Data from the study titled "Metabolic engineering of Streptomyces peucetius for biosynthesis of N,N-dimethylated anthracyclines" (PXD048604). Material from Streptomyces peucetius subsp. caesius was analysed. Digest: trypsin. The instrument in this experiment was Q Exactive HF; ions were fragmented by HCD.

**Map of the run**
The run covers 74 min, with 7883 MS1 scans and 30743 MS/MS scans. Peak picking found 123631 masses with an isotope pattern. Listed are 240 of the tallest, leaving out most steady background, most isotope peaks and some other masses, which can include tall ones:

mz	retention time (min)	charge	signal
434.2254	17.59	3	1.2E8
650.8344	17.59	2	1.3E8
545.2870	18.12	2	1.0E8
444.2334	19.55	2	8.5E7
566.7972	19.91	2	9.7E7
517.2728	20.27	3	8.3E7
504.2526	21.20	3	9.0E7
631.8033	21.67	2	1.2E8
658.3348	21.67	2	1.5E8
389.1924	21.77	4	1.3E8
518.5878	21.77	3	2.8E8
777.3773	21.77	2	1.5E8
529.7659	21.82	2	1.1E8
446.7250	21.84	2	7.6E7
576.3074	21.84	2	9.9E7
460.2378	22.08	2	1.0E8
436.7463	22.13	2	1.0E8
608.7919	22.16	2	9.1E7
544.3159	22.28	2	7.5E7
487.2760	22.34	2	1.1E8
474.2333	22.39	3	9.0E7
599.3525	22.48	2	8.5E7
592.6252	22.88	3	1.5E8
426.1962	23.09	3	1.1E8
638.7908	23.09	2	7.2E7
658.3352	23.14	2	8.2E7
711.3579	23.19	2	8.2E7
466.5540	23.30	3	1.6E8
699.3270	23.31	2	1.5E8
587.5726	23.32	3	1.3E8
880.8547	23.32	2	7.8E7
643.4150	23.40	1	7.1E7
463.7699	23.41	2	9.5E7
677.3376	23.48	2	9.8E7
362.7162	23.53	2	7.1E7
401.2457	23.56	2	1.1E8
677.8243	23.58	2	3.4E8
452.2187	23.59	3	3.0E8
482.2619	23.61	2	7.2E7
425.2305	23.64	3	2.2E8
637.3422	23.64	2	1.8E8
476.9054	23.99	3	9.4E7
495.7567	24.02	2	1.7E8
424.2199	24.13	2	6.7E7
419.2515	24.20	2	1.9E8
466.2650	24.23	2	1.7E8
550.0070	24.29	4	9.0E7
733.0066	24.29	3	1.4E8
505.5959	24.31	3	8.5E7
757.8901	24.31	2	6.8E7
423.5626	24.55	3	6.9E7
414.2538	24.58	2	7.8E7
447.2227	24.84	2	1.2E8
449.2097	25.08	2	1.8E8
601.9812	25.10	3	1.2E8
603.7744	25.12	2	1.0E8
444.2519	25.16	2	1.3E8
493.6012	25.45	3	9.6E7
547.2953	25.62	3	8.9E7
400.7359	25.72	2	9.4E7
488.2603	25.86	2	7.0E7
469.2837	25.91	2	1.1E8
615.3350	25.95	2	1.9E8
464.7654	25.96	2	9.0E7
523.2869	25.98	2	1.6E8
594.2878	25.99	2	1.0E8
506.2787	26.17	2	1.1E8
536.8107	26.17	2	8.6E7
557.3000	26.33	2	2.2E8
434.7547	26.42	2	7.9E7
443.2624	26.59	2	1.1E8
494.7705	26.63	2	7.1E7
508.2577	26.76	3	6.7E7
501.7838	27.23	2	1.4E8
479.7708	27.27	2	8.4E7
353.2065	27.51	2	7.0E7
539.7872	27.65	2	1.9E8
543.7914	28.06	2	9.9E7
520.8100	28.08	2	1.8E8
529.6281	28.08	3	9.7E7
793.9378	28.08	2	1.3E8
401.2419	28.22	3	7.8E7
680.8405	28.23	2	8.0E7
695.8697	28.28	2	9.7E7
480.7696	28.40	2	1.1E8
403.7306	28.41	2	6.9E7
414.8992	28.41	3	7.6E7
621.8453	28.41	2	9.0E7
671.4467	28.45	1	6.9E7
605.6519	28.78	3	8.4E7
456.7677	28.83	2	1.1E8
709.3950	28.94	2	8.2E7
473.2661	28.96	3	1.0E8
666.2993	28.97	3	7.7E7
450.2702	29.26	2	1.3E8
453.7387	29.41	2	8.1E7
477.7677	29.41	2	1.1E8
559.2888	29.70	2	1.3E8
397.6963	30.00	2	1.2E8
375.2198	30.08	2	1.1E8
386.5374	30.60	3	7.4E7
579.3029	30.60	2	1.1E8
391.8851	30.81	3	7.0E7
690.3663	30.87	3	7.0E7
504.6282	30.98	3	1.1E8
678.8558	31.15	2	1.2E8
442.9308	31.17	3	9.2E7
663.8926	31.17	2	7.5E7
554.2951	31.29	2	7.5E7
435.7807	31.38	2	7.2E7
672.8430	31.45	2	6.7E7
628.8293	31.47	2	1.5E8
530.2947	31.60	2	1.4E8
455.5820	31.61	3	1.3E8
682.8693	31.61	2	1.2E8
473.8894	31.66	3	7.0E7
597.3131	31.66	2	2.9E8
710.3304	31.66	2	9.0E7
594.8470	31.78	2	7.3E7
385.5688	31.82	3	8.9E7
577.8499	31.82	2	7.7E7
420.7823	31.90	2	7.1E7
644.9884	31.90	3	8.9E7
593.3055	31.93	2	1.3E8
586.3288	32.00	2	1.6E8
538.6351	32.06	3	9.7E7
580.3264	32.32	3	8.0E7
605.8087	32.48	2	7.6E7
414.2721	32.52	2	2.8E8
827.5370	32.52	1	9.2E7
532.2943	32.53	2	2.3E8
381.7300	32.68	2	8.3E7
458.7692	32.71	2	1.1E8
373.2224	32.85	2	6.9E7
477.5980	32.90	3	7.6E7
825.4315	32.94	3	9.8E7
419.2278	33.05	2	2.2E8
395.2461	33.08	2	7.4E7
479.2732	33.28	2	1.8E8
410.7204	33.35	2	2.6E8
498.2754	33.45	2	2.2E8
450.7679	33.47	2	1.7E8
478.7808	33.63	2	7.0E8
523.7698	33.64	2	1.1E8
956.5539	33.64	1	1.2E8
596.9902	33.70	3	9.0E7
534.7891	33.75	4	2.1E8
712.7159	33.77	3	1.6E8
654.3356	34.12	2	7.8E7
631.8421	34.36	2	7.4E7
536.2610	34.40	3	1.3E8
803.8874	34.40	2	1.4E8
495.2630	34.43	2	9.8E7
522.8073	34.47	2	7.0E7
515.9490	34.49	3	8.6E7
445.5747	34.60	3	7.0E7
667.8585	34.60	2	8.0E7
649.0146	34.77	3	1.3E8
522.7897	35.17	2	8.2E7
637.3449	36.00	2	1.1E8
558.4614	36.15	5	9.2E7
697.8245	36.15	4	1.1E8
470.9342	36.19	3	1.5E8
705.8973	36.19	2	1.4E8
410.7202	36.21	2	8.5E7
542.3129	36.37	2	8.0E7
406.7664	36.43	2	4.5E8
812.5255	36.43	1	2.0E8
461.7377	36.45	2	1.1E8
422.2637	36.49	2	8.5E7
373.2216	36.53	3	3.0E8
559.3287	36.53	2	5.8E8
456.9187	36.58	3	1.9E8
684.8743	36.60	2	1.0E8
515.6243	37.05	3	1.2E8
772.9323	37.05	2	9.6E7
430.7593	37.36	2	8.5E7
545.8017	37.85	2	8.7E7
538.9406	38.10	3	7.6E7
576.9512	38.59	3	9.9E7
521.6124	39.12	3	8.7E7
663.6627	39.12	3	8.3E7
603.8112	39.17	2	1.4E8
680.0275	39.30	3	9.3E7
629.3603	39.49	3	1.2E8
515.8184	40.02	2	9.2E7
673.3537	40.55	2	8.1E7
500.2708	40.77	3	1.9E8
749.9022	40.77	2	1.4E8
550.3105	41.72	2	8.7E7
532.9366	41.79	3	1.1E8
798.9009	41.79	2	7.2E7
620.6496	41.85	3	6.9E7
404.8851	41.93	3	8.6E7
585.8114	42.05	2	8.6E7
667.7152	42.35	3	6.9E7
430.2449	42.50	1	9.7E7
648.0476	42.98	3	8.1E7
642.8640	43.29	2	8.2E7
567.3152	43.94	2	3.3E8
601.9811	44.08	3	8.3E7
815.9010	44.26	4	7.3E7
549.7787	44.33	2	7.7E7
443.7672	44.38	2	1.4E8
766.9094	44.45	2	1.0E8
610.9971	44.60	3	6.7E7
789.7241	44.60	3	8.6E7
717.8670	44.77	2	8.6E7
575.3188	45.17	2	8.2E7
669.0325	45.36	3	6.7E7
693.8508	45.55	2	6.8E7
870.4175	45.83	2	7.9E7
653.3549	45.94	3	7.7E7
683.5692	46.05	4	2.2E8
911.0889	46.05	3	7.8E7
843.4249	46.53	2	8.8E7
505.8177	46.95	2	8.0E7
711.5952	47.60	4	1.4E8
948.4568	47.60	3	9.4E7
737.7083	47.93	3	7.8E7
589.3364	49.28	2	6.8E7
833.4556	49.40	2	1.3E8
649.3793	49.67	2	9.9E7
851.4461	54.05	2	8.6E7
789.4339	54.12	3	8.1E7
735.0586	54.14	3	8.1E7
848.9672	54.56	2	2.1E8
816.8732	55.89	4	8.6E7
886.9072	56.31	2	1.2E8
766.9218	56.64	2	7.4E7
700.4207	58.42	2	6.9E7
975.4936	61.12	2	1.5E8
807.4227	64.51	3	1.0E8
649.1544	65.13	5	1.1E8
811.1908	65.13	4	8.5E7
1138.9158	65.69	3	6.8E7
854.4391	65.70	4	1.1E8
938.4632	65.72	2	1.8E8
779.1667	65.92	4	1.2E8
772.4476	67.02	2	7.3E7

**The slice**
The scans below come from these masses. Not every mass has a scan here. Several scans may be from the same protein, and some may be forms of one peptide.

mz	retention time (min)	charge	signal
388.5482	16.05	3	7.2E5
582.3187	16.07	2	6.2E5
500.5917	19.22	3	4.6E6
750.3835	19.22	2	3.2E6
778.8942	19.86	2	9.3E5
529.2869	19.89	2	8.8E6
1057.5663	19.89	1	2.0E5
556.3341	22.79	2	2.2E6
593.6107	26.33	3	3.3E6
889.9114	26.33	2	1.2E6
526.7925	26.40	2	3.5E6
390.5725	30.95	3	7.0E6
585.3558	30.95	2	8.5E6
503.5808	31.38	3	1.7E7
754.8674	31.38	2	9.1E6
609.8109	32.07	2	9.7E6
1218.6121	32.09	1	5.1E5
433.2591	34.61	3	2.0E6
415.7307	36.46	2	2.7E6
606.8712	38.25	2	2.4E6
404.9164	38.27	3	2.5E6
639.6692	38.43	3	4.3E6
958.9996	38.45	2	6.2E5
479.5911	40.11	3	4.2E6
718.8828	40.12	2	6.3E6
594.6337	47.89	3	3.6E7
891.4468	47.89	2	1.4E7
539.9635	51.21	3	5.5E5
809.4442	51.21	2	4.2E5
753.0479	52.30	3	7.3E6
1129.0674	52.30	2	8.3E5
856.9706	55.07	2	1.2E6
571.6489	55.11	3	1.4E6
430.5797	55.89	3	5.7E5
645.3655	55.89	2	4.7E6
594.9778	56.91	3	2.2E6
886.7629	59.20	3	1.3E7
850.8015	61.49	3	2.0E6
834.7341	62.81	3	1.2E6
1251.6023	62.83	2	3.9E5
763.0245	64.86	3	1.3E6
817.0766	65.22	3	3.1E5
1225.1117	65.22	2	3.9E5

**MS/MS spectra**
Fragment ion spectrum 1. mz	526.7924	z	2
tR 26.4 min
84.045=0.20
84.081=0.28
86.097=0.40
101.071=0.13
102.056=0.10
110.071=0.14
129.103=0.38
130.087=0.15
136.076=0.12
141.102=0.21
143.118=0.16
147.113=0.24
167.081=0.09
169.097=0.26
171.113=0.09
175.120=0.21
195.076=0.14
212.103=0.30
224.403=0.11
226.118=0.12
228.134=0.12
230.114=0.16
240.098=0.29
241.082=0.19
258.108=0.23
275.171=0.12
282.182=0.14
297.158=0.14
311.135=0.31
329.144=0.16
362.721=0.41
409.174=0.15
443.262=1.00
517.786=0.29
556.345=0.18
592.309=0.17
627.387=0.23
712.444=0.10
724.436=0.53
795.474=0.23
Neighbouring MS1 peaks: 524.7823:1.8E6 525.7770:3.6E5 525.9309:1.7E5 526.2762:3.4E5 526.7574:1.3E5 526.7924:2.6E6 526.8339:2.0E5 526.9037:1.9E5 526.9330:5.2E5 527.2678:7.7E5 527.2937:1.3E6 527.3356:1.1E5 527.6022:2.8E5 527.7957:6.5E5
Peptide matches: {"QEAPALPAGAK": "99%"}
Protein: Aminopeptidase N (pepN, A0ABY6I568)
Interpreted peaks: imm(E-18) (84.045), imm(K-17) (84.081), imm(L/I) (86.097), a1 (101.071), imm(E) (102.056), y1-18 (129.103), y1-17 (130.087), internal AP-28 (141.102), y1 (147.113), internal AP (169.097), internal PAG (226.118), a2 (230.114), b2-18 (240.098), b2-17 (241.082), b2 (258.108), y3 (275.171), internal PAL (282.182), internal PAGA (297.158), b3-18 (311.135), b3 (329.144), y8^2+ (362.721), b4-17 (409.174), y5 (443.262), prec-18^2+ (517.786), y6 (556.345), b6-18 (592.309), y7 (627.387), y8 (724.436), y9 (795.474)

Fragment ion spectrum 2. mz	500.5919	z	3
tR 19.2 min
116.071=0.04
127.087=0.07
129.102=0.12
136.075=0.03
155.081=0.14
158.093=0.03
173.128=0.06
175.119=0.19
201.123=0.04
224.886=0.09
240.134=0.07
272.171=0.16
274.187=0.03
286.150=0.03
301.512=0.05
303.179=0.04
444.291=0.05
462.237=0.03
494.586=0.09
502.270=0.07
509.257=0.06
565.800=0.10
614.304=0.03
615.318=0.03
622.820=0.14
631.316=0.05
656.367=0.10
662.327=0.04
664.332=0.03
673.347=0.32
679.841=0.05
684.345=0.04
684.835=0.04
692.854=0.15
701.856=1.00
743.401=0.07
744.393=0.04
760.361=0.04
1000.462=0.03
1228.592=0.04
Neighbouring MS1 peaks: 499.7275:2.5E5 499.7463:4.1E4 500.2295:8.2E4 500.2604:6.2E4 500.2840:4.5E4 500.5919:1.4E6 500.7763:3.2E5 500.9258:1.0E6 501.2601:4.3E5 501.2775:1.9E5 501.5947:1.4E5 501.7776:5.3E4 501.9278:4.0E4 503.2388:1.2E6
Peptide matches: {"PGTNLTREEAQQR": "99%"}
Protein: Aminopeptidase N (pepN, A0ABY6I568)
Interpreted peaks: a2 (127.087), b2 (155.081), y1-17 (158.093), y1 (175.119), y2-17 (286.150), y2 (303.179), prec-18^3+ (494.586), y4 (502.270), y8^2+ (509.257), y9^2+ (565.800), y10-17^2+ (614.304), y10^2+ (622.820), y5 (631.316), y11-18^2+ (664.332), y11^2+ (673.347), y12-18^2+ (692.854), y12^2+ (701.856), y6 (760.361)

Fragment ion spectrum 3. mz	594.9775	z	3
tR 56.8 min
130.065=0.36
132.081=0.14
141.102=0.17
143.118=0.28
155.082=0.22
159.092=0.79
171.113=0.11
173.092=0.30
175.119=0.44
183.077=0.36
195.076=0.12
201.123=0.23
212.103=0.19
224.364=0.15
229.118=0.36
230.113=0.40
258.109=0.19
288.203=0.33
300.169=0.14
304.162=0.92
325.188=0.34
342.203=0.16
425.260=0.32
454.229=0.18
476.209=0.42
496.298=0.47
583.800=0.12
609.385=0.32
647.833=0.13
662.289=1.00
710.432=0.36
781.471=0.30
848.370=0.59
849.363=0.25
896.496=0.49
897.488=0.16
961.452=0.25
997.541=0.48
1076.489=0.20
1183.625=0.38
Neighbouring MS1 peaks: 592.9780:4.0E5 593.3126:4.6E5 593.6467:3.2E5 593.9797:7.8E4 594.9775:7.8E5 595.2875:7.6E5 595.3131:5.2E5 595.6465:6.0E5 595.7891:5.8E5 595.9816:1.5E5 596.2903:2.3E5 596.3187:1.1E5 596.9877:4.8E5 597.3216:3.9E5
Peptide matches: {"EAGLTQWTDATLAHLR": "99%"}
Protein: Aminopeptidase N (pepN, A0ABY6I568)
Interpreted peaks: internal GL-28 (143.118), imm(W) (159.092), internal GL (171.113), a2 (173.092), y1 (175.119), b2-18 (183.077), a3 (230.113), b3 (258.109), y2 (288.203), y3 (425.260), b5-18 (454.229), y4 (496.298), y10-17^2+ (583.800), y5 (609.385), y11-17^2+ (647.833), y6 (710.432), y7 (781.471), y8 (896.496), y9 (997.541), y10 (1183.625)
Likely also present: LDLWWGDER [z=2] - b2 (229.118), y2 (304.162), b3 (342.203), y4 (476.209), y5 (662.289), y6 (848.370), y7 (961.452)

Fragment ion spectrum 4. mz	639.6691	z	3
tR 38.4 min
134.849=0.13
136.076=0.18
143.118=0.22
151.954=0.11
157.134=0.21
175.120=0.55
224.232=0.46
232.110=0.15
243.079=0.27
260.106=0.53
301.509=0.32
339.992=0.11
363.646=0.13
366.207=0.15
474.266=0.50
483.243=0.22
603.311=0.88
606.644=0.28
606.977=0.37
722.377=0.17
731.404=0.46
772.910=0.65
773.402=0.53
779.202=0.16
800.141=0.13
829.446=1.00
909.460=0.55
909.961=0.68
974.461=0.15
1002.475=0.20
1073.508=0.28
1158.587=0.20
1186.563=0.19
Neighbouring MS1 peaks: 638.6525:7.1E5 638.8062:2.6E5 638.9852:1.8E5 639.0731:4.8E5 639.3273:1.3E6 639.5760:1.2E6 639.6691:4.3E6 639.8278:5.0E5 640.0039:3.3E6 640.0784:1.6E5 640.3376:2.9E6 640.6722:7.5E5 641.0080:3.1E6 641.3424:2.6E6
Peptide matches: {"VC[+57.0215]ITGRGEEALKEAVER": "99%"}
Protein: SDR family oxidoreductase (OGH68_05385, A0ABY6I1U5)
Interpreted peaks: y1 (175.120), a2 (232.110), b2 (260.106), y6^2+ (366.207), y4 (474.266), y5 (603.311), y16^3+ (606.644), y16^3+ isotope (606.977), b13^2+ (722.377), y6 (731.404), y14^2+ (772.910), y15^2+ (829.446), y16^2+ (909.460), y16^2+ isotope (909.961), b9 (1002.475), b10 (1073.508)

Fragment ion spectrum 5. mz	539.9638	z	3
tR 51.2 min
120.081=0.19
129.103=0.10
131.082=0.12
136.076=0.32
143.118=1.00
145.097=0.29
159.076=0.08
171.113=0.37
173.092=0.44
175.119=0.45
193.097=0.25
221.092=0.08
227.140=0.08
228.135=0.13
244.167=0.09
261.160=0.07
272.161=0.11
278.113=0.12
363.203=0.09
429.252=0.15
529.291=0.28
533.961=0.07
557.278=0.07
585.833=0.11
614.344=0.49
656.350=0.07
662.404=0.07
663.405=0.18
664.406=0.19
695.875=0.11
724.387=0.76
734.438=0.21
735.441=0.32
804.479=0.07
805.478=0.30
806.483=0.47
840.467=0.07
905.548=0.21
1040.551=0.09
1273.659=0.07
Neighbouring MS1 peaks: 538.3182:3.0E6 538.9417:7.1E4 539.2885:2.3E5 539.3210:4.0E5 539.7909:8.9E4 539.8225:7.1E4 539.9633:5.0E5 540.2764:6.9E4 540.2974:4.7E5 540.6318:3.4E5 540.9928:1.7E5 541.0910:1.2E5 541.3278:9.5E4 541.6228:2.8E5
Peptide matches: {"GIGYGIAEALVARGDR": "90%"}
Protein: SDR family oxidoreductase (OGH68_05385, A0ABY6I1U5)
Interpreted peaks: imm(Y) (136.076), a2 (143.118), b2 (171.113), y1 (175.119), internal GY-28 (193.097), internal GY (221.092), b3 (228.135), internal GYG (278.113), y8^2+ (429.252), y10^2+ (529.291), prec-18^3+ (533.961), y5-17 (557.278), y11^2+ (585.833), y12^2+ (614.344), y6-17 (656.350), y13^2+ (695.875), y14^2+ (724.387), y8-17 (840.467), y10-17 (1040.551)

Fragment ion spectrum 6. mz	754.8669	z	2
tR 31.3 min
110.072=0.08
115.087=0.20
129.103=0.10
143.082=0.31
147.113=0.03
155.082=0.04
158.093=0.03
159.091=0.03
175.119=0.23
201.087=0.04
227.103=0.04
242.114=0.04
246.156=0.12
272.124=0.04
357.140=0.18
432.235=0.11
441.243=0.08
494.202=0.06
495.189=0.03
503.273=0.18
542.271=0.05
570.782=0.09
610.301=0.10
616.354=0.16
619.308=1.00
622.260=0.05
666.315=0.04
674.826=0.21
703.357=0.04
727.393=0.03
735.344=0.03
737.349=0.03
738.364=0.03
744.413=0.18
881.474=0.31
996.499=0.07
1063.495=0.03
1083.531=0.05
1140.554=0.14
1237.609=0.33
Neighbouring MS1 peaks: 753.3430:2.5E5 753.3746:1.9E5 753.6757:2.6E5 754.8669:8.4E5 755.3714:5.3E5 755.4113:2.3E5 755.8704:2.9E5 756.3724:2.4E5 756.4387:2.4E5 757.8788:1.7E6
Peptide matches: {"AAEPGSDHQLAWAR": "99%"}
Protein: Aminopeptidase N (pepN, A0ABY6I568)
Interpreted peaks: imm(H) (110.072), a2 (115.087), b2 (143.082), internal PG (155.082), y1-17 (158.093), imm(W) (159.091), y1 (175.119), internal AE (201.087), internal EP (227.103), internal PGS (242.114), y2 (246.156), b3 (272.124), internal PGSD (357.140), y3 (432.235), y7^2+ (441.243), internal PGSDH (494.202), y4 (503.273), y9^2+ (542.271), y10^2+ (570.782), y11-18^2+ (610.301), y5 (616.354), y11^2+ (619.308), internal PGSDHQ (622.260), y12-18^2+ (674.826), y6-17 (727.393), y6 (744.413), y7 (881.474), y8 (996.499), y9 (1083.531), y10 (1140.554), y11 (1237.609)

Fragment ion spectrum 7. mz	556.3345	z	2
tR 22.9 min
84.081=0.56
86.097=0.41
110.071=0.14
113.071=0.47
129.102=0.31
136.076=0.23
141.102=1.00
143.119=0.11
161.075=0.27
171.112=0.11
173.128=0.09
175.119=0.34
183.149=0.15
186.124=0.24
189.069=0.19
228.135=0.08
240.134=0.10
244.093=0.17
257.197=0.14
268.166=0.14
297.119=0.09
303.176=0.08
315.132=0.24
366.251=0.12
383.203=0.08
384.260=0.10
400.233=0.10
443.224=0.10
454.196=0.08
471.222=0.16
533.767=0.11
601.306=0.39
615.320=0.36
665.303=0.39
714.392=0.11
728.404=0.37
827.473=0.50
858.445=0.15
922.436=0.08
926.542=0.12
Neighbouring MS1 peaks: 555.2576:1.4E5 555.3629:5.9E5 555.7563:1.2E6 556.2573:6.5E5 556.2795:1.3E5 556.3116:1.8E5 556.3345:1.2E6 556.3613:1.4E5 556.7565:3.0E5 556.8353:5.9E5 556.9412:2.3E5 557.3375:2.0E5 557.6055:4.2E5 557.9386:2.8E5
Peptide matches: {"KITVNGVPQR": "45%", "anything else": "55%"}
Interpreted peaks: imm(K-17) (84.081), imm(L/I) (86.097), y1 (175.119), y2 (303.176), y3-17 (383.203), y3 (400.233)

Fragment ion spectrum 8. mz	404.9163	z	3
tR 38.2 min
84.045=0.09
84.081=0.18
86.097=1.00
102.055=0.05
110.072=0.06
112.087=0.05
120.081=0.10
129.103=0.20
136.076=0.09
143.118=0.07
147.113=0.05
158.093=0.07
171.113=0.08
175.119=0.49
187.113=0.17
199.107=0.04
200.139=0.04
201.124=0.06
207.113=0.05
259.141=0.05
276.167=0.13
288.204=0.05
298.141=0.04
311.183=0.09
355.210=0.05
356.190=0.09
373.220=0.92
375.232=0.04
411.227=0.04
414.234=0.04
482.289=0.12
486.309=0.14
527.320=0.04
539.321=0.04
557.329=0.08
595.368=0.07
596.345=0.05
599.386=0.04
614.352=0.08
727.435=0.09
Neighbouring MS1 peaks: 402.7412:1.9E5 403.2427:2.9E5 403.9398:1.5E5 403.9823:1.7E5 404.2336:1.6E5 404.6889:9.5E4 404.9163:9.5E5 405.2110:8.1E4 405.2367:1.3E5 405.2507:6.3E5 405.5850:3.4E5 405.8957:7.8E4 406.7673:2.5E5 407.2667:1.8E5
Peptide matches: {"VAKDLSLLPTR": "99%"}
Interpreted peaks: imm(K-17) (84.081), imm(L/I) (86.097), imm(R-17) (112.087), a2 (143.118), y1-17 (158.093), b2 (171.113), y1 (175.119), y3^2+ (187.113), b4-17^2+ (199.107), internal AK (200.139), internal LS (201.124), y2-17 (259.141), y2 (276.167), y3-18 (355.210), y3-17 (356.190), y3 (373.220), b4 (414.234), y4 (486.309), b5 (527.320), b6-18 (596.345), y5 (599.386), b6 (614.352), b7 (727.435)

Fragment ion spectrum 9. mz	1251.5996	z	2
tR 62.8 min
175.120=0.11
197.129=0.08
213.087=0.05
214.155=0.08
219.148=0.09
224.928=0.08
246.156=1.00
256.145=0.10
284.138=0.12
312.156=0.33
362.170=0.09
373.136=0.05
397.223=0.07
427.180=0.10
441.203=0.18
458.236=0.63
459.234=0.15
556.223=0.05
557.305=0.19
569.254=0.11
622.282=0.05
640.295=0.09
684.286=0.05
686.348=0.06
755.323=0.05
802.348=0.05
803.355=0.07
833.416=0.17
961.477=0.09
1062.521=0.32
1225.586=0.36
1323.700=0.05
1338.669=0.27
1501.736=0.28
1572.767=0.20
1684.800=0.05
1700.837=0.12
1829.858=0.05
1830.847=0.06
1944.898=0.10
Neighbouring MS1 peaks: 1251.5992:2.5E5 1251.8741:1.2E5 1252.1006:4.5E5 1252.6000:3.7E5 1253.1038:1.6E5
Peptide matches: {"FVDPVDEQAYLYTQFEVPDAR": "99%"}
Protein: Aminopeptidase N (pepN, A0ABY6I568)
Interpreted peaks: y1 (175.120), internal PV (197.129), internal DP (213.087), a2 (219.148), y2 (246.156), internal VDP (312.156), b3 (362.170), internal DEQ (373.136), internal DPVD (427.180), y4 (458.236), y5 (557.305), internal PVDEQ (569.254), internal PVDEQA (640.295), y6 (686.348), y7 (833.416), y8 (961.477), y9 (1062.521), y10 (1225.586), y11 (1338.669), y12 (1501.736), y13 (1572.767), y14 (1700.837), y15 (1829.858), y15 isotope (1830.847), y16 (1944.898)

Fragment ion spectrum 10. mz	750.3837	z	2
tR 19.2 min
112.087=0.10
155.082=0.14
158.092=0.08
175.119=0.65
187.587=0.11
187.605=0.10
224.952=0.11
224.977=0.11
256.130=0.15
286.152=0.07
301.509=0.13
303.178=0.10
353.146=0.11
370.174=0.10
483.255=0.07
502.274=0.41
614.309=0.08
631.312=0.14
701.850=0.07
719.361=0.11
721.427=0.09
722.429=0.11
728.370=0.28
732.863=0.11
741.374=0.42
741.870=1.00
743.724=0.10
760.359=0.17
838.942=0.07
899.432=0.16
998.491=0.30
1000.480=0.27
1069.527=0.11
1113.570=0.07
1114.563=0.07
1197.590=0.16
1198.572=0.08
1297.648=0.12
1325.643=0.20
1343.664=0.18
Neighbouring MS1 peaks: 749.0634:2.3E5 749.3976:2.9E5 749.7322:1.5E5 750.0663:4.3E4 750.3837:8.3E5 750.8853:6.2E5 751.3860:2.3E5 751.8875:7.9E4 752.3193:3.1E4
The same neutral mass as scan 2, at another charge and at about the same time. Recurring here: that scan's b2, y1, y2, y4, y5, y6 and y12^2+.
Peptide matches: {"PGTNLTREEAQQR": "99%"}
Protein: Aminopeptidase N (pepN, A0ABY6I568)
Interpreted peaks: imm(R-17) (112.087), b2 (155.082), y1-17 (158.092), y1 (175.119), b3 (256.130), y2-17 (286.152), y2 (303.178), b4-17 (353.146), b4 (370.174), b5 (483.255), y4 (502.274), y10-17^2+ (614.309), y5 (631.312), y12^2+ (701.850), prec-18^2+ (741.374), prec-17^2+ (741.870), y6 (760.359), y7-17 (899.432), b9 (998.491), y8-17 (1000.480), b10 (1069.527), y9-17 (1113.570), b11 (1197.590), a12 (1297.648), b12 (1325.643)

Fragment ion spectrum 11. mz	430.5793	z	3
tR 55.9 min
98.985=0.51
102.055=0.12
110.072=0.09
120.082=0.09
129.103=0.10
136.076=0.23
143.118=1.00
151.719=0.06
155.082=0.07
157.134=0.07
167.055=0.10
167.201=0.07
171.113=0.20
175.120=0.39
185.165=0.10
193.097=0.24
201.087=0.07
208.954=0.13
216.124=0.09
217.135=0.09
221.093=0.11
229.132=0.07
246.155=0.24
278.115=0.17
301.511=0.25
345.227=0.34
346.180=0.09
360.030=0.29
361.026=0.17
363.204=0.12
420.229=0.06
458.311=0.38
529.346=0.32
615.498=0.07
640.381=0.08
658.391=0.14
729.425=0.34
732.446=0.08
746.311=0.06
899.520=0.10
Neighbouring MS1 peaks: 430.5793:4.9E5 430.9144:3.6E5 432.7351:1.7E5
Peptide matches: {"GIGYGIAEALVAR": "99%"}
Protein: SDR family oxidoreductase (OGH68_05385, A0ABY6I1U5)
Interpreted peaks: imm(E) (102.055), imm(Y) (136.076), a2 (143.118), b2 (171.113), y1 (175.120), internal GY-28 (193.097), internal AE (201.087), internal GY (221.093), y2-17 (229.132), y2 (246.155), internal GYG (278.115), y3 (345.227), y4 (458.311), y5 (529.346), y6-18 (640.381), y6 (658.391), y7 (729.425), y9 (899.520)

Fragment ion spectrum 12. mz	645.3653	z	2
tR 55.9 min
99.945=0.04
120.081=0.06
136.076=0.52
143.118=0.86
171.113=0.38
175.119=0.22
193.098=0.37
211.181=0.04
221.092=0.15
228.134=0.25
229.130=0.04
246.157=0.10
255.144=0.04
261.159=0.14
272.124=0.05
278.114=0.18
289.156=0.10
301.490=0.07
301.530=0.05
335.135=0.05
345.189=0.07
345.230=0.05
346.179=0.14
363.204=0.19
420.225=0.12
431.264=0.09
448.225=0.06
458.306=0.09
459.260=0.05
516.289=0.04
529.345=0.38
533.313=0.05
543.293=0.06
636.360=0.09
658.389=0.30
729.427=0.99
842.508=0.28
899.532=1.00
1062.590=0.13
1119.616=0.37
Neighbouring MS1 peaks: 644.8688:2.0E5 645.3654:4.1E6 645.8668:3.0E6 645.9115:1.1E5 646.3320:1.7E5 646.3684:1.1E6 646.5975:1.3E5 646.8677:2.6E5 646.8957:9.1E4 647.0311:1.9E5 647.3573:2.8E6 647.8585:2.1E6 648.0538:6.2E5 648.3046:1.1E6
Same neutral mass as scan 11, at another charge and at about the same time. Shared peaks include that scan's b2, y1, y2, y4, y5, y6, y7 and y9.
Peptide matches: {"GIGYGIAEALVAR": "99%"}
Protein: SDR family oxidoreductase (OGH68_05385, A0ABY6I1U5)
Interpreted peaks: imm(Y) (136.076), a2 (143.118), b2 (171.113), y1 (175.119), internal GY-28 (193.098), internal GY (221.092), b3 (228.134), y2-17 (229.130), y2 (246.157), internal AEA (272.124), internal GYG (278.114), y4 (458.306), y5 (529.345), b6-18 (543.293), prec-18^2+ (636.360), y6 (658.389), y7 (729.427), y8 (842.508), y9 (899.532), y10 (1062.590), y11 (1119.616)

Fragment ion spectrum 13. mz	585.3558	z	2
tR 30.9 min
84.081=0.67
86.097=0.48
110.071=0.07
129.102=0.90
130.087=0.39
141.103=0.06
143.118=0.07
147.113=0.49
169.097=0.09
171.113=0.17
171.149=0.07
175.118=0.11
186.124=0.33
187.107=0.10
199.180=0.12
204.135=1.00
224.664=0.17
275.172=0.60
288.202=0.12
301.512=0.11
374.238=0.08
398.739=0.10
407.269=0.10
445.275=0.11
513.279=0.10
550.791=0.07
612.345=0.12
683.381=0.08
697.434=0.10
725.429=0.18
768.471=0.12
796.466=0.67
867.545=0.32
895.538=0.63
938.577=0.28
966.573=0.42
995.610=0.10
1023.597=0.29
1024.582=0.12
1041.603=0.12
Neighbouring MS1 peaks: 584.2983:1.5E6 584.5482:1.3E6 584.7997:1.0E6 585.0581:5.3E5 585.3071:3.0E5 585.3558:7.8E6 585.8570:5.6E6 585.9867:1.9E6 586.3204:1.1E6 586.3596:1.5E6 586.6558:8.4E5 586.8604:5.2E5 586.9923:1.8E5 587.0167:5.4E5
Peptide matches: {"LGADRVIAVAGK": "99%"}
Protein: SDR family oxidoreductase (OGH68_05385, A0ABY6I1U5)
Interpreted peaks: imm(K-17) (84.081), imm(L/I) (86.097), y1-18 (129.102), y1-17 (130.087), a2 (143.118), y1 (147.113), b2 (171.113), y2-18 (186.124), y2-17 (187.107), y2 (204.135), y3 (275.172), y4 (374.238), b8^2+ (398.739), y8^2+ (407.269), y5 (445.275), b5 (513.279), b6 (612.345), a7 (697.434), b7 (725.429), a8 (768.471), b8 (796.466), a9 (867.545), b9 (895.538), a10 (938.577), b10 (966.573), b11 (1023.597)

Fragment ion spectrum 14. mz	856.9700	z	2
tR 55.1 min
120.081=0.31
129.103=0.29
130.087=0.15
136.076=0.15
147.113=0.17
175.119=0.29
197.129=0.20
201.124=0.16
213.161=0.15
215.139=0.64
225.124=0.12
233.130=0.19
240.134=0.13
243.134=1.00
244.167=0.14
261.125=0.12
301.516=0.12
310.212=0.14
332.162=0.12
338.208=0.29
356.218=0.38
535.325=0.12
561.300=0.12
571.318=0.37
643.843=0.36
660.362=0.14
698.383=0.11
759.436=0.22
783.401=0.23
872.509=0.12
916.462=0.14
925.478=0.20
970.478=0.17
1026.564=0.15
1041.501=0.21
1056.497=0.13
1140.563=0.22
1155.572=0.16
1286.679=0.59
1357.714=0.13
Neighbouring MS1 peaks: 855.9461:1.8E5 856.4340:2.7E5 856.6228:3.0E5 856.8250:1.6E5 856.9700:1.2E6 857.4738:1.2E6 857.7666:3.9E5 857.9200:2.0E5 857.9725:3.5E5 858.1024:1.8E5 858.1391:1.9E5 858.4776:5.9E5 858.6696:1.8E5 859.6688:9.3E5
Peptide matches: {"ELLAPYAEKYFAAVK": "99%"}
Protein: Aminopeptidase N (pepN, A0ABY6I568)
Interpreted peaks: imm(F) (120.081), y1-18 (129.103), y1-17 (130.087), imm(Y) (136.076), y1 (147.113), a2 (215.139), b2-18 (225.124), internal PY-28 (233.130), b2 (243.134), internal PY (261.125), internal APY (332.162), b3-18 (338.208), b3 (356.218), y5 (535.325), y11^2+ (643.843), y6 (698.383), y9 (1026.564), y11 (1286.679), y12 (1357.714)

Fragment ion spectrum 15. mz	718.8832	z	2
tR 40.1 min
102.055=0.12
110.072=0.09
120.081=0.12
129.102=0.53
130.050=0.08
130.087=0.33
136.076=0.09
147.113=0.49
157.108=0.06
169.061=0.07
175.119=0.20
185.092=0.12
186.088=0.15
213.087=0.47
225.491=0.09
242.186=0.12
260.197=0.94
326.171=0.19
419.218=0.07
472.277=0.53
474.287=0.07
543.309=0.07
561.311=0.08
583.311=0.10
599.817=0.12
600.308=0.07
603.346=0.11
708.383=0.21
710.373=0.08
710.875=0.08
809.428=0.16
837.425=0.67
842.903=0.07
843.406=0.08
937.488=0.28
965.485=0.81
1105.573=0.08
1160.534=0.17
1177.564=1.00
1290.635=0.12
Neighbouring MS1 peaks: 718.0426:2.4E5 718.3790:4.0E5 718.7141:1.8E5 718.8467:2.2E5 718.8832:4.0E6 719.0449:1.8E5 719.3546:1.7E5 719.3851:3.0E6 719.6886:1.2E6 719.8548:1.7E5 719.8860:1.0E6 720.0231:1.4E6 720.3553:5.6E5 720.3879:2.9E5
Peptide matches: {"RVFASFEQPDLK": "99%"}
Protein: Aminopeptidase N (pepN, A0ABY6I568)
Interpreted peaks: imm(E) (102.055), imm(F) (120.081), y1-18 (129.102), y1-17 (130.087), y1 (147.113), internal PD-28 (185.092), internal PD (213.087), y2-18 (242.186), y2 (260.197), internal PDL (326.171), b7^2+ (419.218), y4 (472.277), b4 (474.287), b5-18 (543.309), b5 (561.311), y5-17 (583.311), b6 (708.383), prec-17^2+ (710.373), prec-17^2+ isotope (710.875), a7 (809.428), b7 (837.425), a8 (937.488), b8 (965.485), b10-17 (1160.534), b10 (1177.564)

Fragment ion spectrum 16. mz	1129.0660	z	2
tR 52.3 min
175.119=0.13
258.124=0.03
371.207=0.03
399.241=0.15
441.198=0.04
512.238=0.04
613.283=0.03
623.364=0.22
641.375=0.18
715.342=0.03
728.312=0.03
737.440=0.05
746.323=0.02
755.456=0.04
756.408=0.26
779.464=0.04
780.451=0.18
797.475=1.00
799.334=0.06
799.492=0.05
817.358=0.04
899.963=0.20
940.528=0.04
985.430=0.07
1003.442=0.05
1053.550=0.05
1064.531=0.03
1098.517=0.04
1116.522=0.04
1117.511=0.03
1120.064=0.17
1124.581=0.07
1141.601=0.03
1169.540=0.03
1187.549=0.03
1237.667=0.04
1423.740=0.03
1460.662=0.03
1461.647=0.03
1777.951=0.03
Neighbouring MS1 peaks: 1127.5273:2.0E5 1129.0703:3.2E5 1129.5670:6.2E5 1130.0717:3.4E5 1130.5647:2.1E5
Peptide matches: {"ETLDATDAWLASADPNAALRR": "90%"}
Protein: Aminopeptidase N (pepN, A0ABY6I568)
Interpreted peaks: y1 (175.119), internal AW (258.124), internal AWL (371.207), b4-18 (441.198), b5-18 (512.238), b6-18 (613.283), internal PNAALR (623.364), b7-18 (728.312), b7 (746.323), y14^2+ (756.408), y7-17 (780.451), y7 (797.475), b8 (817.358), y17^2+ (899.963), b9-18 (985.430), b9 (1003.442), y10-17 (1053.550), y20^2+ (1064.531), b10-18 (1098.517), b10 (1116.522), prec-18^2+ (1120.064), y11-17 (1124.581), y11 (1141.601), b11-18 (1169.540), b11 (1187.549), y12-17 (1237.667), y13-17 (1423.740), b14 (1460.662)

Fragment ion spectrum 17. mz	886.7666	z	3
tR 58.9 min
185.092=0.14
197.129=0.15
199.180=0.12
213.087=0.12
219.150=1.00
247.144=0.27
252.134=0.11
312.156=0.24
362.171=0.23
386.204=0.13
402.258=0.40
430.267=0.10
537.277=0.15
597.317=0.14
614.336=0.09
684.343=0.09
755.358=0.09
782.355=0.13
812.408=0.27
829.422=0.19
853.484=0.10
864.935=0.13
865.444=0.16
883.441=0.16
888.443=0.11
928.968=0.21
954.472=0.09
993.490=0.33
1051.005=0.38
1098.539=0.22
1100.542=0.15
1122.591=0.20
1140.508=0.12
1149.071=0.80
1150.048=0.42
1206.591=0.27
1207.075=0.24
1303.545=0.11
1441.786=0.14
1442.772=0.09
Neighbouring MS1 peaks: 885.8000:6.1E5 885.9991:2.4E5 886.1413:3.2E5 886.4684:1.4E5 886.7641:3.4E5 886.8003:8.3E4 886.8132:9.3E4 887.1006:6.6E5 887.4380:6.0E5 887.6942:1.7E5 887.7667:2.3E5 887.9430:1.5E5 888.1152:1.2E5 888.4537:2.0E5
Against scan 9, the neutral mass is about 156.09 Da heavier. Shared peaks include that scan's b3. Moved by the same mass: that scan's y2 to 402.258 (y3 here), y4 to 614.336 (y5 here).
Peptide matches: {"FVDPVDEQAYLYTQFEVPDARR": "90%"}
Protein: Aminopeptidase N (pepN, A0ABY6I568)
Interpreted peaks: internal DP-28 (185.092), internal PV (197.129), internal DP (213.087), a2 (219.150), b2 (247.144), internal VDP (312.156), b3 (362.171), y3 (402.258), y5-17 (597.317), y5 (614.336), y13^2+ (829.422), y14^2+ (864.935), y14^2+ isotope (865.444), y15^2+ (928.968), y16^2+ (993.490), y17^2+ (1051.005), y18^2+ (1100.542), y19^2+ (1149.071)

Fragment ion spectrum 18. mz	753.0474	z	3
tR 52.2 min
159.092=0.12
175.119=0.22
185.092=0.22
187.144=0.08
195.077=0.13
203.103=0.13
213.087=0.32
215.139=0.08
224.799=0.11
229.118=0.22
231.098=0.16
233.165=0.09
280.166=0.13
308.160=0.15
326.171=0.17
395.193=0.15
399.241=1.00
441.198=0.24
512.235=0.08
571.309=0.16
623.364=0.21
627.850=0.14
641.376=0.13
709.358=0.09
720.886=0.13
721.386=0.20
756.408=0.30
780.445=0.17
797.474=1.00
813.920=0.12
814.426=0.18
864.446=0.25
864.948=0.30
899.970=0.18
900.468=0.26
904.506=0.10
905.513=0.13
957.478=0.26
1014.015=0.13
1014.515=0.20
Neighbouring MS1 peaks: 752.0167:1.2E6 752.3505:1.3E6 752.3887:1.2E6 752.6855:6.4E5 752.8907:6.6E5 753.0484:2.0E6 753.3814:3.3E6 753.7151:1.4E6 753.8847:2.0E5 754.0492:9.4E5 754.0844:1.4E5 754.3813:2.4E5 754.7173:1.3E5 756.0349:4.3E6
The same neutral mass as scan 16, at another charge and at about the same time. Shared peaks include scan 16's y1, y7, y14^2+ and y17^2+.
Peptide matches: {"ETLDATDAWLASADPNAALRR": "99%"}
Protein: Aminopeptidase N (pepN, A0ABY6I568)
Interpreted peaks: imm(W) (159.092), y1 (175.119), internal TL-28 (187.144), a2 (203.103), b2-18 (213.087), internal TL (215.139), internal LD (229.118), b2 (231.098), b3-18 (326.171), y7^2+ (399.241), b4-18 (441.198), b5-18 (512.235), y11^2+ (571.309), internal PNAALR (623.364), y12^2+ (627.850), y13^2+ (720.886), y13^2+ isotope (721.386), y14^2+ (756.408), y7-17 (780.445), y7 (797.474), y15^2+ (813.920), y15^2+ isotope (814.426), y16^2+ (864.446), y16^2+ isotope (864.948), y17^2+ (899.970), y17^2+ isotope (900.468), y18^2+ (957.478), y19^2+ (1014.015), y19^2+ isotope (1014.515)

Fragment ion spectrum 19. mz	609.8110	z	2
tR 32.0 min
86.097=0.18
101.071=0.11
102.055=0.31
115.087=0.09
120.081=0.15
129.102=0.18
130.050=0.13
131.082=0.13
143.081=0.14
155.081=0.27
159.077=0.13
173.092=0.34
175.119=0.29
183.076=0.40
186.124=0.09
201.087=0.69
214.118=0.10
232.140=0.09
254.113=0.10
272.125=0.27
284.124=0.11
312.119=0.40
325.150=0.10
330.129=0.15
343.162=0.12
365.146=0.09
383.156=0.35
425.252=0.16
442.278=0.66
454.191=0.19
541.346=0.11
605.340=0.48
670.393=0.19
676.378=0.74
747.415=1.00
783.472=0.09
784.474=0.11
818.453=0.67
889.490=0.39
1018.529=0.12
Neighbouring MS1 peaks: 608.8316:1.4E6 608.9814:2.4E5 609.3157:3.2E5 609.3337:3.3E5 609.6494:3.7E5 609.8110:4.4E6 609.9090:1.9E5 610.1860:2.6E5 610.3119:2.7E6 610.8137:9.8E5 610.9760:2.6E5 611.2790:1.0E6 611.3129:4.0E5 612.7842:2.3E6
Peptide matches: {"EAEAAAAYPLGR": "99%"}
Protein: SDR family oxidoreductase (OGH68_05385, A0ABY6I1U5)
Interpreted peaks: imm(L/I) (86.097), a1 (102.055), internal AA-28 (115.087), internal AA (143.081), a2 (173.092), y1 (175.119), b2-18 (183.076), b2 (201.087), internal AAA (214.118), y2 (232.140), internal AEA-18 (254.113), internal AEA (272.125), b3-18 (312.119), b3 (330.129), internal AEAA (343.162), b4-18 (383.156), y4-17 (425.252), y4 (442.278), b5-18 (454.191), y5 (605.340), y6 (676.378), y7 (747.415), y8 (818.453), y9 (889.490), y10 (1018.529)

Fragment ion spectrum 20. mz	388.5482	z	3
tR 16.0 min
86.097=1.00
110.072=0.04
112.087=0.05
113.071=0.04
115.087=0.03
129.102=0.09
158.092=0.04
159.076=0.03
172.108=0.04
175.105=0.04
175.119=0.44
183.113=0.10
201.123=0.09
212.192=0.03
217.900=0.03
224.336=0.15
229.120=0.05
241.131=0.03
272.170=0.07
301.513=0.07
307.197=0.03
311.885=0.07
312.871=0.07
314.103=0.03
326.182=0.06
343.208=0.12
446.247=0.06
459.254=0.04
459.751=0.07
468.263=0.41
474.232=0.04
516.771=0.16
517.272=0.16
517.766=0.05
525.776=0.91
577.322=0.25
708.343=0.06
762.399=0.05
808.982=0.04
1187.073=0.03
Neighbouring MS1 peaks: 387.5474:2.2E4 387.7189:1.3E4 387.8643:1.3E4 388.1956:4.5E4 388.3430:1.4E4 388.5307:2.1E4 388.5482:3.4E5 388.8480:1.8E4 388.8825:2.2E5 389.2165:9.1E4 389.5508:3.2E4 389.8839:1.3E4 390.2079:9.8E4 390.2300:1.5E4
Peptide matches: {"IDTTRPHPAR": "99%"}
Protein: SAM-dependent methyltransferase (OGH68_32110, A0ABY6IF49)
Interpreted peaks: imm(L/I) (86.097), imm(H) (110.072), imm(R-17) (112.087), y1-17 (158.092), y3^2+ (172.108), y1 (175.119), a2 (201.123), b2 (229.120), y3-17 (326.182), y3 (343.208), y8-18^2+ (459.254), b8^2+ (459.751), y8^2+ (468.263), internal DTTR (474.232), y9-18^2+ (516.771), y9-17^2+ (517.272), y9^2+ (525.776), y5 (577.322)

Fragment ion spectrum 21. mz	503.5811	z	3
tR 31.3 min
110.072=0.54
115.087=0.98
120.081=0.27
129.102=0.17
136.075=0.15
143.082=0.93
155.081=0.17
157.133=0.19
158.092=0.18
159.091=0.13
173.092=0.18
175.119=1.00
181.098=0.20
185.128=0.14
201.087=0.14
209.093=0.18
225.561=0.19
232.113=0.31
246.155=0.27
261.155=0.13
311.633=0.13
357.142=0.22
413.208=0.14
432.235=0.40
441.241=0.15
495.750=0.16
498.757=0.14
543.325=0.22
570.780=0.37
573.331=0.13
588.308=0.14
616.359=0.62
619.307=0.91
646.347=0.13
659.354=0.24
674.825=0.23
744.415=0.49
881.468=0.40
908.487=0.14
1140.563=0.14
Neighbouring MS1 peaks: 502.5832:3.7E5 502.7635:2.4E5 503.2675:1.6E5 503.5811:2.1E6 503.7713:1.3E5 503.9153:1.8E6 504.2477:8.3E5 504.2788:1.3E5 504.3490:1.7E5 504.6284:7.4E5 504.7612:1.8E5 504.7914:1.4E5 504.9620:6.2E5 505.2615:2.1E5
Same neutral mass as scan 6, at another charge and at about the same time. Shared peaks include that scan's y3, y5, y6, y7, y7^2+, y10, y10^2+ and y11^2+.
Peptide matches: {"AAEPGSDHQLAWAR": "99%"}
Protein: Aminopeptidase N (pepN, A0ABY6I568)
Interpreted peaks: imm(H) (110.072), a2 (115.087), b2 (143.082), internal PG (155.081), internal LA-28 (157.133), y1-17 (158.092), imm(W) (159.091), internal AE-28 (173.092), y1 (175.119), internal LA (185.128), internal AE (201.087), y2 (246.155), internal PGSD (357.142), y11^3+ (413.208), y3 (432.235), y7^2+ (441.241), y8^2+ (498.757), y10^2+ (570.780), y5 (616.359), y11^2+ (619.307), y12-18^2+ (674.825), y6 (744.415), y7 (881.468), y10 (1140.563)

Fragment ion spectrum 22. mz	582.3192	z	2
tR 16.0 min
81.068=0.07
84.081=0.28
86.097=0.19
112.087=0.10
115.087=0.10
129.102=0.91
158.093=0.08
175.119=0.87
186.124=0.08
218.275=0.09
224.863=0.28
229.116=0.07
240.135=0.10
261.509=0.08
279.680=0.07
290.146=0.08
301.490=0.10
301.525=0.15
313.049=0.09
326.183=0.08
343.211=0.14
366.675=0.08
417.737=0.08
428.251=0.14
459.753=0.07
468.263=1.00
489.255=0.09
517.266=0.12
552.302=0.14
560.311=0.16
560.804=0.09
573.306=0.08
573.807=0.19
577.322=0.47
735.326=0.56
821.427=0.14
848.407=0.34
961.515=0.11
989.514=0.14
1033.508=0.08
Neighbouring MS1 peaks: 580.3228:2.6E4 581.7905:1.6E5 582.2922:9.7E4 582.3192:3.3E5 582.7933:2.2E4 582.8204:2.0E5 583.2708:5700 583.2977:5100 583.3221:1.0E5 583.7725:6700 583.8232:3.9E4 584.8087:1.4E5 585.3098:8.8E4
Same neutral mass as scan 20, in a different charge state and at about the same time. Shared peaks include that scan's b2, y1, y3, y5 and y8^2+.
Peptide matches: {"IDTTRPHPAR": "98%"}
Protein: SAM-dependent methyltransferase (OGH68_32110, A0ABY6IF49)
Interpreted peaks: imm(L/I) (86.097), imm(R-17) (112.087), y1-17 (158.093), y1 (175.119), b2 (229.116), y3-17 (326.183), y3 (343.211), y7^2+ (417.737), y8-17^2+ (459.753), y8^2+ (468.263), y9-17^2+ (517.266), prec-18^2+ (573.306), prec-17^2+ (573.807), y5 (577.322), b7 (821.427), a9 (961.515), b9 (989.514), y9-17 (1033.508)

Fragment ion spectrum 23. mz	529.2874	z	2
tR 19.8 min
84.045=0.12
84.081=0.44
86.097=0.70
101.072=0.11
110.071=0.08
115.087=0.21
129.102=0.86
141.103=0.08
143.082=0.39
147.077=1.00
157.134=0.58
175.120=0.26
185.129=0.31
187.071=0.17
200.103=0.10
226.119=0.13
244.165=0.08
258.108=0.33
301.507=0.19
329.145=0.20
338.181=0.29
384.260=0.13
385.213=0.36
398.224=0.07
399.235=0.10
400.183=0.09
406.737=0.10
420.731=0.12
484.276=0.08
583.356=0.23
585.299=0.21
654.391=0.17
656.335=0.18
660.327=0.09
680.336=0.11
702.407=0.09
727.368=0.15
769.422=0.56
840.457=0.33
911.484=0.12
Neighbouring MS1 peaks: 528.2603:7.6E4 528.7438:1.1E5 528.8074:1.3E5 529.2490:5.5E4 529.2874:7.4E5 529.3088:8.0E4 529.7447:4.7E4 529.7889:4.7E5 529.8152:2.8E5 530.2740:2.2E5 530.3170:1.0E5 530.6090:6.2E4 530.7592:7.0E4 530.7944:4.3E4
Peptide matches: {"ALKAQAADAAAG": "99%"}
Protein: Aminopeptidase N (pepN, A0ABY6I568)
Interpreted peaks: imm(Q-17) (84.045), imm(K-17) (84.081), imm(L/I) (86.097), imm(Q) (101.072), internal AA-28 (115.087), internal AA (143.082), y2 (147.077), a2 (157.134), b2 (185.129), internal AD (187.071), y3-18 (200.103), internal AAD (258.108), internal AADA (329.145), b4 (384.260), b8^2+ (385.213), internal KAQA (399.235), b9^2+ (420.731), b6 (583.356), b7 (654.391), b8 (769.422), b9 (840.457), b10 (911.484)

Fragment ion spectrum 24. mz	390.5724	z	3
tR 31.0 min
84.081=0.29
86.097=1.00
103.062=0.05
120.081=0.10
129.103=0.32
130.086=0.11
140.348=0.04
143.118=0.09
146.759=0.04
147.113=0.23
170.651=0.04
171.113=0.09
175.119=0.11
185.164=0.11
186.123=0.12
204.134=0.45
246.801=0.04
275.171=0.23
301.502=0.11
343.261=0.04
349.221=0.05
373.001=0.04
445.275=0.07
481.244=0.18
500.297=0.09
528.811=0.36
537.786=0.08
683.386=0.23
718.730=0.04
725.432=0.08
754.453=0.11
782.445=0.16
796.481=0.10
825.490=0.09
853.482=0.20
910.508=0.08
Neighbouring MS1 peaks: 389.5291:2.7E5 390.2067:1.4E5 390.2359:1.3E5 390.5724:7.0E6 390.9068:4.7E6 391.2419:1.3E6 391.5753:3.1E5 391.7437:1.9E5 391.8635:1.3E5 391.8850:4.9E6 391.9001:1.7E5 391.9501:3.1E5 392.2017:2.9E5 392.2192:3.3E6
Same neutral mass as scan 13, at another charge and at about the same time. Recurring here: that scan's b2, b7, y1, y2, y3 and y5.
Peptide matches: {"LGADRVIAVAGK": "99%"}
Protein: SDR family oxidoreductase (OGH68_05385, A0ABY6I1U5)
Interpreted peaks: imm(K-17) (84.081), imm(L/I) (86.097), y1-18 (129.103), y1-17 (130.086), a2 (143.118), y1 (147.113), b2 (171.113), y2-18 (186.123), y2 (204.134), y3 (275.171), y5 (445.275), y10^2+ (500.297), y11^2+ (528.811), b7 (725.432)

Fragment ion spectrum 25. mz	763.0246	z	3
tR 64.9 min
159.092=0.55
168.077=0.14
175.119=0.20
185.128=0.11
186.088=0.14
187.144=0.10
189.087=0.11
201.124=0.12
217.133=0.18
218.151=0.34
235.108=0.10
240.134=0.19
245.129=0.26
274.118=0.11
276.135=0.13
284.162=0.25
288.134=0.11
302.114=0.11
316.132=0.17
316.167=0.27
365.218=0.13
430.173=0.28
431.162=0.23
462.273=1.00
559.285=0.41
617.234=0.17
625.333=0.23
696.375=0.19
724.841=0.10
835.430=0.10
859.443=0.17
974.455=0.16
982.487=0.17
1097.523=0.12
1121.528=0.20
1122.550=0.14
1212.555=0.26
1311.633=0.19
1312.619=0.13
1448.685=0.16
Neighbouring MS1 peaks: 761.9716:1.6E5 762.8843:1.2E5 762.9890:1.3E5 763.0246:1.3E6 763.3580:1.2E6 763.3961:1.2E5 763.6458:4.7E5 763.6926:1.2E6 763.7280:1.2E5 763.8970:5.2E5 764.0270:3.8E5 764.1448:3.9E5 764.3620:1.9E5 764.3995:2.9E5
Peptide matches: {"QGFDWFQEKFDYAYPFAK": "99%"}
Protein: Aminopeptidase N (pepN, A0ABY6I568)
Interpreted peaks: imm(W) (159.092), b2-18 (168.077), b2 (186.088), y2-17 (201.124), internal PF-28 (217.133), y2 (218.151), internal YA (235.108), internal PF (245.129), internal DW-28 (274.118), internal FQ (276.135), internal DW (302.114), b3-17 (316.132), internal PFA (316.167), y3 (365.218), b4-18 (430.173), b4-17 (431.162), y4 (462.273), b5-17 (617.234), y5 (625.333), y6 (696.375), y7 (859.443), y8 (974.455), y9 (1121.528)

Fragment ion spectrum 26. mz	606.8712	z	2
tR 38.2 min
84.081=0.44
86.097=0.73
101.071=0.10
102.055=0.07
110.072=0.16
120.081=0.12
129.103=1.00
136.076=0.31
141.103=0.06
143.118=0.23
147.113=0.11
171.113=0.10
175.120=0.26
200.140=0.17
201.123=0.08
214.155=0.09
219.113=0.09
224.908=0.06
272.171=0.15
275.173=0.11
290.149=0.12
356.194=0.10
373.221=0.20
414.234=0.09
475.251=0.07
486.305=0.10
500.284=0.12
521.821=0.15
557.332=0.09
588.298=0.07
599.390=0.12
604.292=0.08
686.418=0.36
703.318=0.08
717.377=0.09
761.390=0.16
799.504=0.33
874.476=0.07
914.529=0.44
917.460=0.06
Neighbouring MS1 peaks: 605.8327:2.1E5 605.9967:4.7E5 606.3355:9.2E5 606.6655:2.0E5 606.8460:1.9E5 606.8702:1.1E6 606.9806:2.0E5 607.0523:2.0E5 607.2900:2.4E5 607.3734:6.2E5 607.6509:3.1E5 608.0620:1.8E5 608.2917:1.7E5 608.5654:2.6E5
The same neutral mass as scan 8, in a different charge state and at about the same time. Shared peaks include scan 8's b2, b4, y1, y3, y4 and y5.
Peptide matches: {"VAKDLSLLPTR": "99%"}
Interpreted peaks: imm(K-17) (84.081), imm(L/I) (86.097), a2 (143.118), b2 (171.113), y1 (175.120), internal AK (200.140), internal LS (201.123), y3-17 (356.194), y3 (373.221), b4 (414.234), y4 (486.305), y9^2+ (521.821), y10^2+ (557.332), y5 (599.390), y6 (686.418), y7 (799.504), y8 (914.529)

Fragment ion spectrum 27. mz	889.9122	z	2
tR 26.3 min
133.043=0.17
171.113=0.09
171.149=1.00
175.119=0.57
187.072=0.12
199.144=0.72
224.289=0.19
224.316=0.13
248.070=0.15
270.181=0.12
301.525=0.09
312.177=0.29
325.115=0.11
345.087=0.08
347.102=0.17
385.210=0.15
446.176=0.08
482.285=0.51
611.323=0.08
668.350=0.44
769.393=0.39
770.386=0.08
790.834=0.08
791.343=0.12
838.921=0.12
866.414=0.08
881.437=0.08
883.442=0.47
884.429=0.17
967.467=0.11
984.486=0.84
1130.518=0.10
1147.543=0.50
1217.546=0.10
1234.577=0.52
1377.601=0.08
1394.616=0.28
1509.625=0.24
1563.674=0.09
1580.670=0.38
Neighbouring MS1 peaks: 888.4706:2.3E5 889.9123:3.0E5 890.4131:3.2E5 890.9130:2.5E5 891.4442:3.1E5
Peptide matches: {"VVADC[+57.0215]SYTNTGEGLHR": "99%"}
Protein: Aminopeptidase N (pepN, A0ABY6I568)
Interpreted peaks: imm(C(cam)) (133.043), internal VA (171.113), a2 (171.149), y1 (175.119), internal AD (187.072), b2 (199.144), internal C[+57.0215]S (248.070), b3 (270.181), y2 (312.177), internal ADC[+57.0215] (347.102), b4 (385.210), y4 (482.285), y5 (611.323), y6 (668.350), y7 (769.393), y14^2+ (790.834), y8-17 (866.414), y8 (883.442), y9-17 (967.467), y9 (984.486), y10-17 (1130.518), y10 (1147.543), y11-17 (1217.546), y11 (1234.577), y12-17 (1377.601), y12 (1394.616), y13 (1509.625), y14-17 (1563.674), y14 (1580.670)

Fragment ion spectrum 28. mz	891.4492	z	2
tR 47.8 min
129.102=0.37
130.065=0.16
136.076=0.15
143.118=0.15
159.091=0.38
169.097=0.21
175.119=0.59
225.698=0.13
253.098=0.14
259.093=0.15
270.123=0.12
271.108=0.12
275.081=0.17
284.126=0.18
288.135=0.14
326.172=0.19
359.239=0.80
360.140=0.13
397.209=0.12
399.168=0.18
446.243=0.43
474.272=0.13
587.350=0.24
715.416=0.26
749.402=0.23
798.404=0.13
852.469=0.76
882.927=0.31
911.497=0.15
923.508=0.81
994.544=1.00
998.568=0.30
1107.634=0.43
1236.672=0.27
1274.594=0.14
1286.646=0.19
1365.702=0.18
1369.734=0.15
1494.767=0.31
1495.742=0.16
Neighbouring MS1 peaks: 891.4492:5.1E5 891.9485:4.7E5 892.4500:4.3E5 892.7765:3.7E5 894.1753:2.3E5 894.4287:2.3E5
Peptide matches: {"WTEEELAAHQLDALR": "99%"}
Interpreted peaks: imm(W) (159.091), y1 (175.119), internal EE (259.093), b2-18 (270.123), b2 (288.135), y3 (359.239), internal TEE (360.140), b3-18 (399.168), y4 (474.272), y5 (587.350), y6 (715.416), y14^2+ (798.404), y7 (852.469), prec-17^2+ (882.927), y8 (923.508), y9 (994.544), y10 (1107.634), y11 (1236.672), y12 (1365.702), y13 (1494.767)

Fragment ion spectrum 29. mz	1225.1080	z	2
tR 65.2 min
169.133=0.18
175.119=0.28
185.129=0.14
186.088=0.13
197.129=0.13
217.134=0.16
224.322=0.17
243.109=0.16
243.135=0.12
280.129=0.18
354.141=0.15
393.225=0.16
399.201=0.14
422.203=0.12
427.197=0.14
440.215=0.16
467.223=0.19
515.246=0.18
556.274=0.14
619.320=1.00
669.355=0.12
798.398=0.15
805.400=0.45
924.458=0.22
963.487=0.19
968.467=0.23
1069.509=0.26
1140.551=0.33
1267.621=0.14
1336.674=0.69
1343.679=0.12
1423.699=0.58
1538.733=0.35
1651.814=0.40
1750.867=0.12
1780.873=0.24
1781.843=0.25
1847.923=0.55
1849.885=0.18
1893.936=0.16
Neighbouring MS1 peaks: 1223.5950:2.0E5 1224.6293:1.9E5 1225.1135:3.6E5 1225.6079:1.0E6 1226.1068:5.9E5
Peptide matches: {"ANGPVYPPSAEVFAALEATPYER": "90%"}
Interpreted peaks: y1 (175.119), b2 (186.088), b3 (243.109), b5-17 (422.203), y3 (467.223), y17^2+ (924.458), y11 (1267.621), y16 (1750.867), y17 (1847.923)

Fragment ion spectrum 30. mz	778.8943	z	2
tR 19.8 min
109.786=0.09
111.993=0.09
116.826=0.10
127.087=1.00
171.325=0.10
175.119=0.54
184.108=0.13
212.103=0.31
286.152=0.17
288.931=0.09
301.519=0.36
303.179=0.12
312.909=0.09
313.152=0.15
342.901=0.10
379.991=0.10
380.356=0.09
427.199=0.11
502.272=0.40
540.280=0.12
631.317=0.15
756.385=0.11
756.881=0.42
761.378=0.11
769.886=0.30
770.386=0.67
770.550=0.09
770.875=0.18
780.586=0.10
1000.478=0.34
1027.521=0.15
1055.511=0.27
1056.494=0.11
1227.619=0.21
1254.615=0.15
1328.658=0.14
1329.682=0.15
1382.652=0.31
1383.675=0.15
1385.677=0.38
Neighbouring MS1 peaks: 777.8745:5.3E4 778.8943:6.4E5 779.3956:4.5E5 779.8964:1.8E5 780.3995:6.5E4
Against scan 2, this peptide measures about 57.02 Da heavier. The peaks in common include that scan's y1, y2, y4 and y5. Moved by the same mass: scan 2's b2 to 212.103.
Peptide matches: {"[+57.0215]-PGTNLTREEAQQR": "75%", "anything else": "25%"}
Protein: Aminopeptidase N (pepN, A0ABY6I568), if the peptide is right
Interpreted peaks: a1 (127.087), y1 (175.119), a2 (184.108), b2 (212.103), y2-17 (286.152), y2 (303.179), b3 (313.152), b4 (427.199), y4 (502.272), b5 (540.280), y5 (631.317), prec-18^2+ (769.886), prec-17^2+ (770.386), y8-17 (1000.478), a9 (1027.521), b9 (1055.511), y10-17 (1227.619), b11 (1254.615), y11-17 (1328.658), b12 (1382.652), y12-17 (1385.677)

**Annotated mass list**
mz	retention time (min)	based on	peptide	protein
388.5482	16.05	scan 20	IDTTRPHPAR	SAM-dependent methyltransferase (A0ABY6IF49)
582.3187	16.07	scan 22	IDTTRPHPAR	SAM-dependent methyltransferase (A0ABY6IF49)
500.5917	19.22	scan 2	PGTNLTREEAQQR	pepN
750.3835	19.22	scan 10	PGTNLTREEAQQR	pepN
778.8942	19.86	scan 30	[+57.0215]-PGTNLTREEAQQR (uncertain)	pepN, if the peptide is right
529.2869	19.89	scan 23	ALKAQAADAAAG	pepN
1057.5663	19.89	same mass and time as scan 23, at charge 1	ALKAQAADAAAG	pepN
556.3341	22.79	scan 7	KITVNGVPQR (only a guess)	-
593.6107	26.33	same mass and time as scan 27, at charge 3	VVADC[+57.0215]SYTNTGEGLHR	pepN
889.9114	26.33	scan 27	VVADC[+57.0215]SYTNTGEGLHR	pepN
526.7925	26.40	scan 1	QEAPALPAGAK	pepN
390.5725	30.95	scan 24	LGADRVIAVAGK	SDR family oxidoreductase (A0ABY6I1U5)
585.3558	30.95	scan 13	LGADRVIAVAGK	SDR family oxidoreductase (A0ABY6I1U5)
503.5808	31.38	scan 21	AAEPGSDHQLAWAR	pepN
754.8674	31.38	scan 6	AAEPGSDHQLAWAR	pepN
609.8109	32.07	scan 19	EAEAAAAYPLGR	SDR family oxidoreductase (A0ABY6I1U5)
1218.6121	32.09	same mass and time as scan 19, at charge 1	EAEAAAAYPLGR	SDR family oxidoreductase (A0ABY6I1U5)
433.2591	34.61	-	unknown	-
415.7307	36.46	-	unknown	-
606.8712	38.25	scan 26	VAKDLSLLPTR	-
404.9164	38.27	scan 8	VAKDLSLLPTR	-
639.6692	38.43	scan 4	VC[+57.0215]ITGRGEEALKEAVER	SDR family oxidoreductase (A0ABY6I1U5)
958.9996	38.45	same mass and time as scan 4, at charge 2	VC[+57.0215]ITGRGEEALKEAVER	SDR family oxidoreductase (A0ABY6I1U5)
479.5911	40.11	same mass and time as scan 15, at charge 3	RVFASFEQPDLK	pepN
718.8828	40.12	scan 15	RVFASFEQPDLK	pepN
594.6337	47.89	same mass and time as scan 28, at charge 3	WTEEELAAHQLDALR	-
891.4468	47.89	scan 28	WTEEELAAHQLDALR	-
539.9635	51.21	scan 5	GIGYGIAEALVARGDR	SDR family oxidoreductase (A0ABY6I1U5)
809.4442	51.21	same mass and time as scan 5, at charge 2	GIGYGIAEALVARGDR	SDR family oxidoreductase (A0ABY6I1U5)
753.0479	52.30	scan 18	ETLDATDAWLASADPNAALRR	pepN
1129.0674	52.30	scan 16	ETLDATDAWLASADPNAALRR	pepN
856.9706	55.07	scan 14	ELLAPYAEKYFAAVK	pepN
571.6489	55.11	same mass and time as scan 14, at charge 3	ELLAPYAEKYFAAVK	pepN
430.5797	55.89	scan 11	GIGYGIAEALVAR	SDR family oxidoreductase (A0ABY6I1U5)
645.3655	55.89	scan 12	GIGYGIAEALVAR	SDR family oxidoreductase (A0ABY6I1U5)
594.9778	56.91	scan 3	EAGLTQWTDATLAHLR	pepN
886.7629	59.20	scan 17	FVDPVDEQAYLYTQFEVPDARR	pepN
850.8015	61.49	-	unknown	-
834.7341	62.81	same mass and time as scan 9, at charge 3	FVDPVDEQAYLYTQFEVPDAR	pepN
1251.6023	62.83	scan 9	FVDPVDEQAYLYTQFEVPDAR	pepN
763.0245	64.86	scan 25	QGFDWFQEKFDYAYPFAK	pepN
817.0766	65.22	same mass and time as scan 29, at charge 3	ANGPVYPPSAEVFAALEATPYER	-
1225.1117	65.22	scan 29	ANGPVYPPSAEVFAALEATPYER	-

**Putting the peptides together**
- Scans 1, 2, 3, 6, 9, 10, 14, 15, 16, 17, 18, 21, 23, 25 and 27: 12 peptides of Aminopeptidase N (pepN, A0ABY6I568). These scans cover residues 2-14, 99-147, 235-252, 473-483, 629-658, 772-786, 813-833 and 845-856 of its 856 residues. Scan 30 may belong here too.
- Scans 4, 5, 11, 12, 13, 19 and 24: 5 peptides of SDR family oxidoreductase (OGH68_05385, A0ABY6I1U5). These scans cover residues 26-70 and 208-219 of its 259 residues.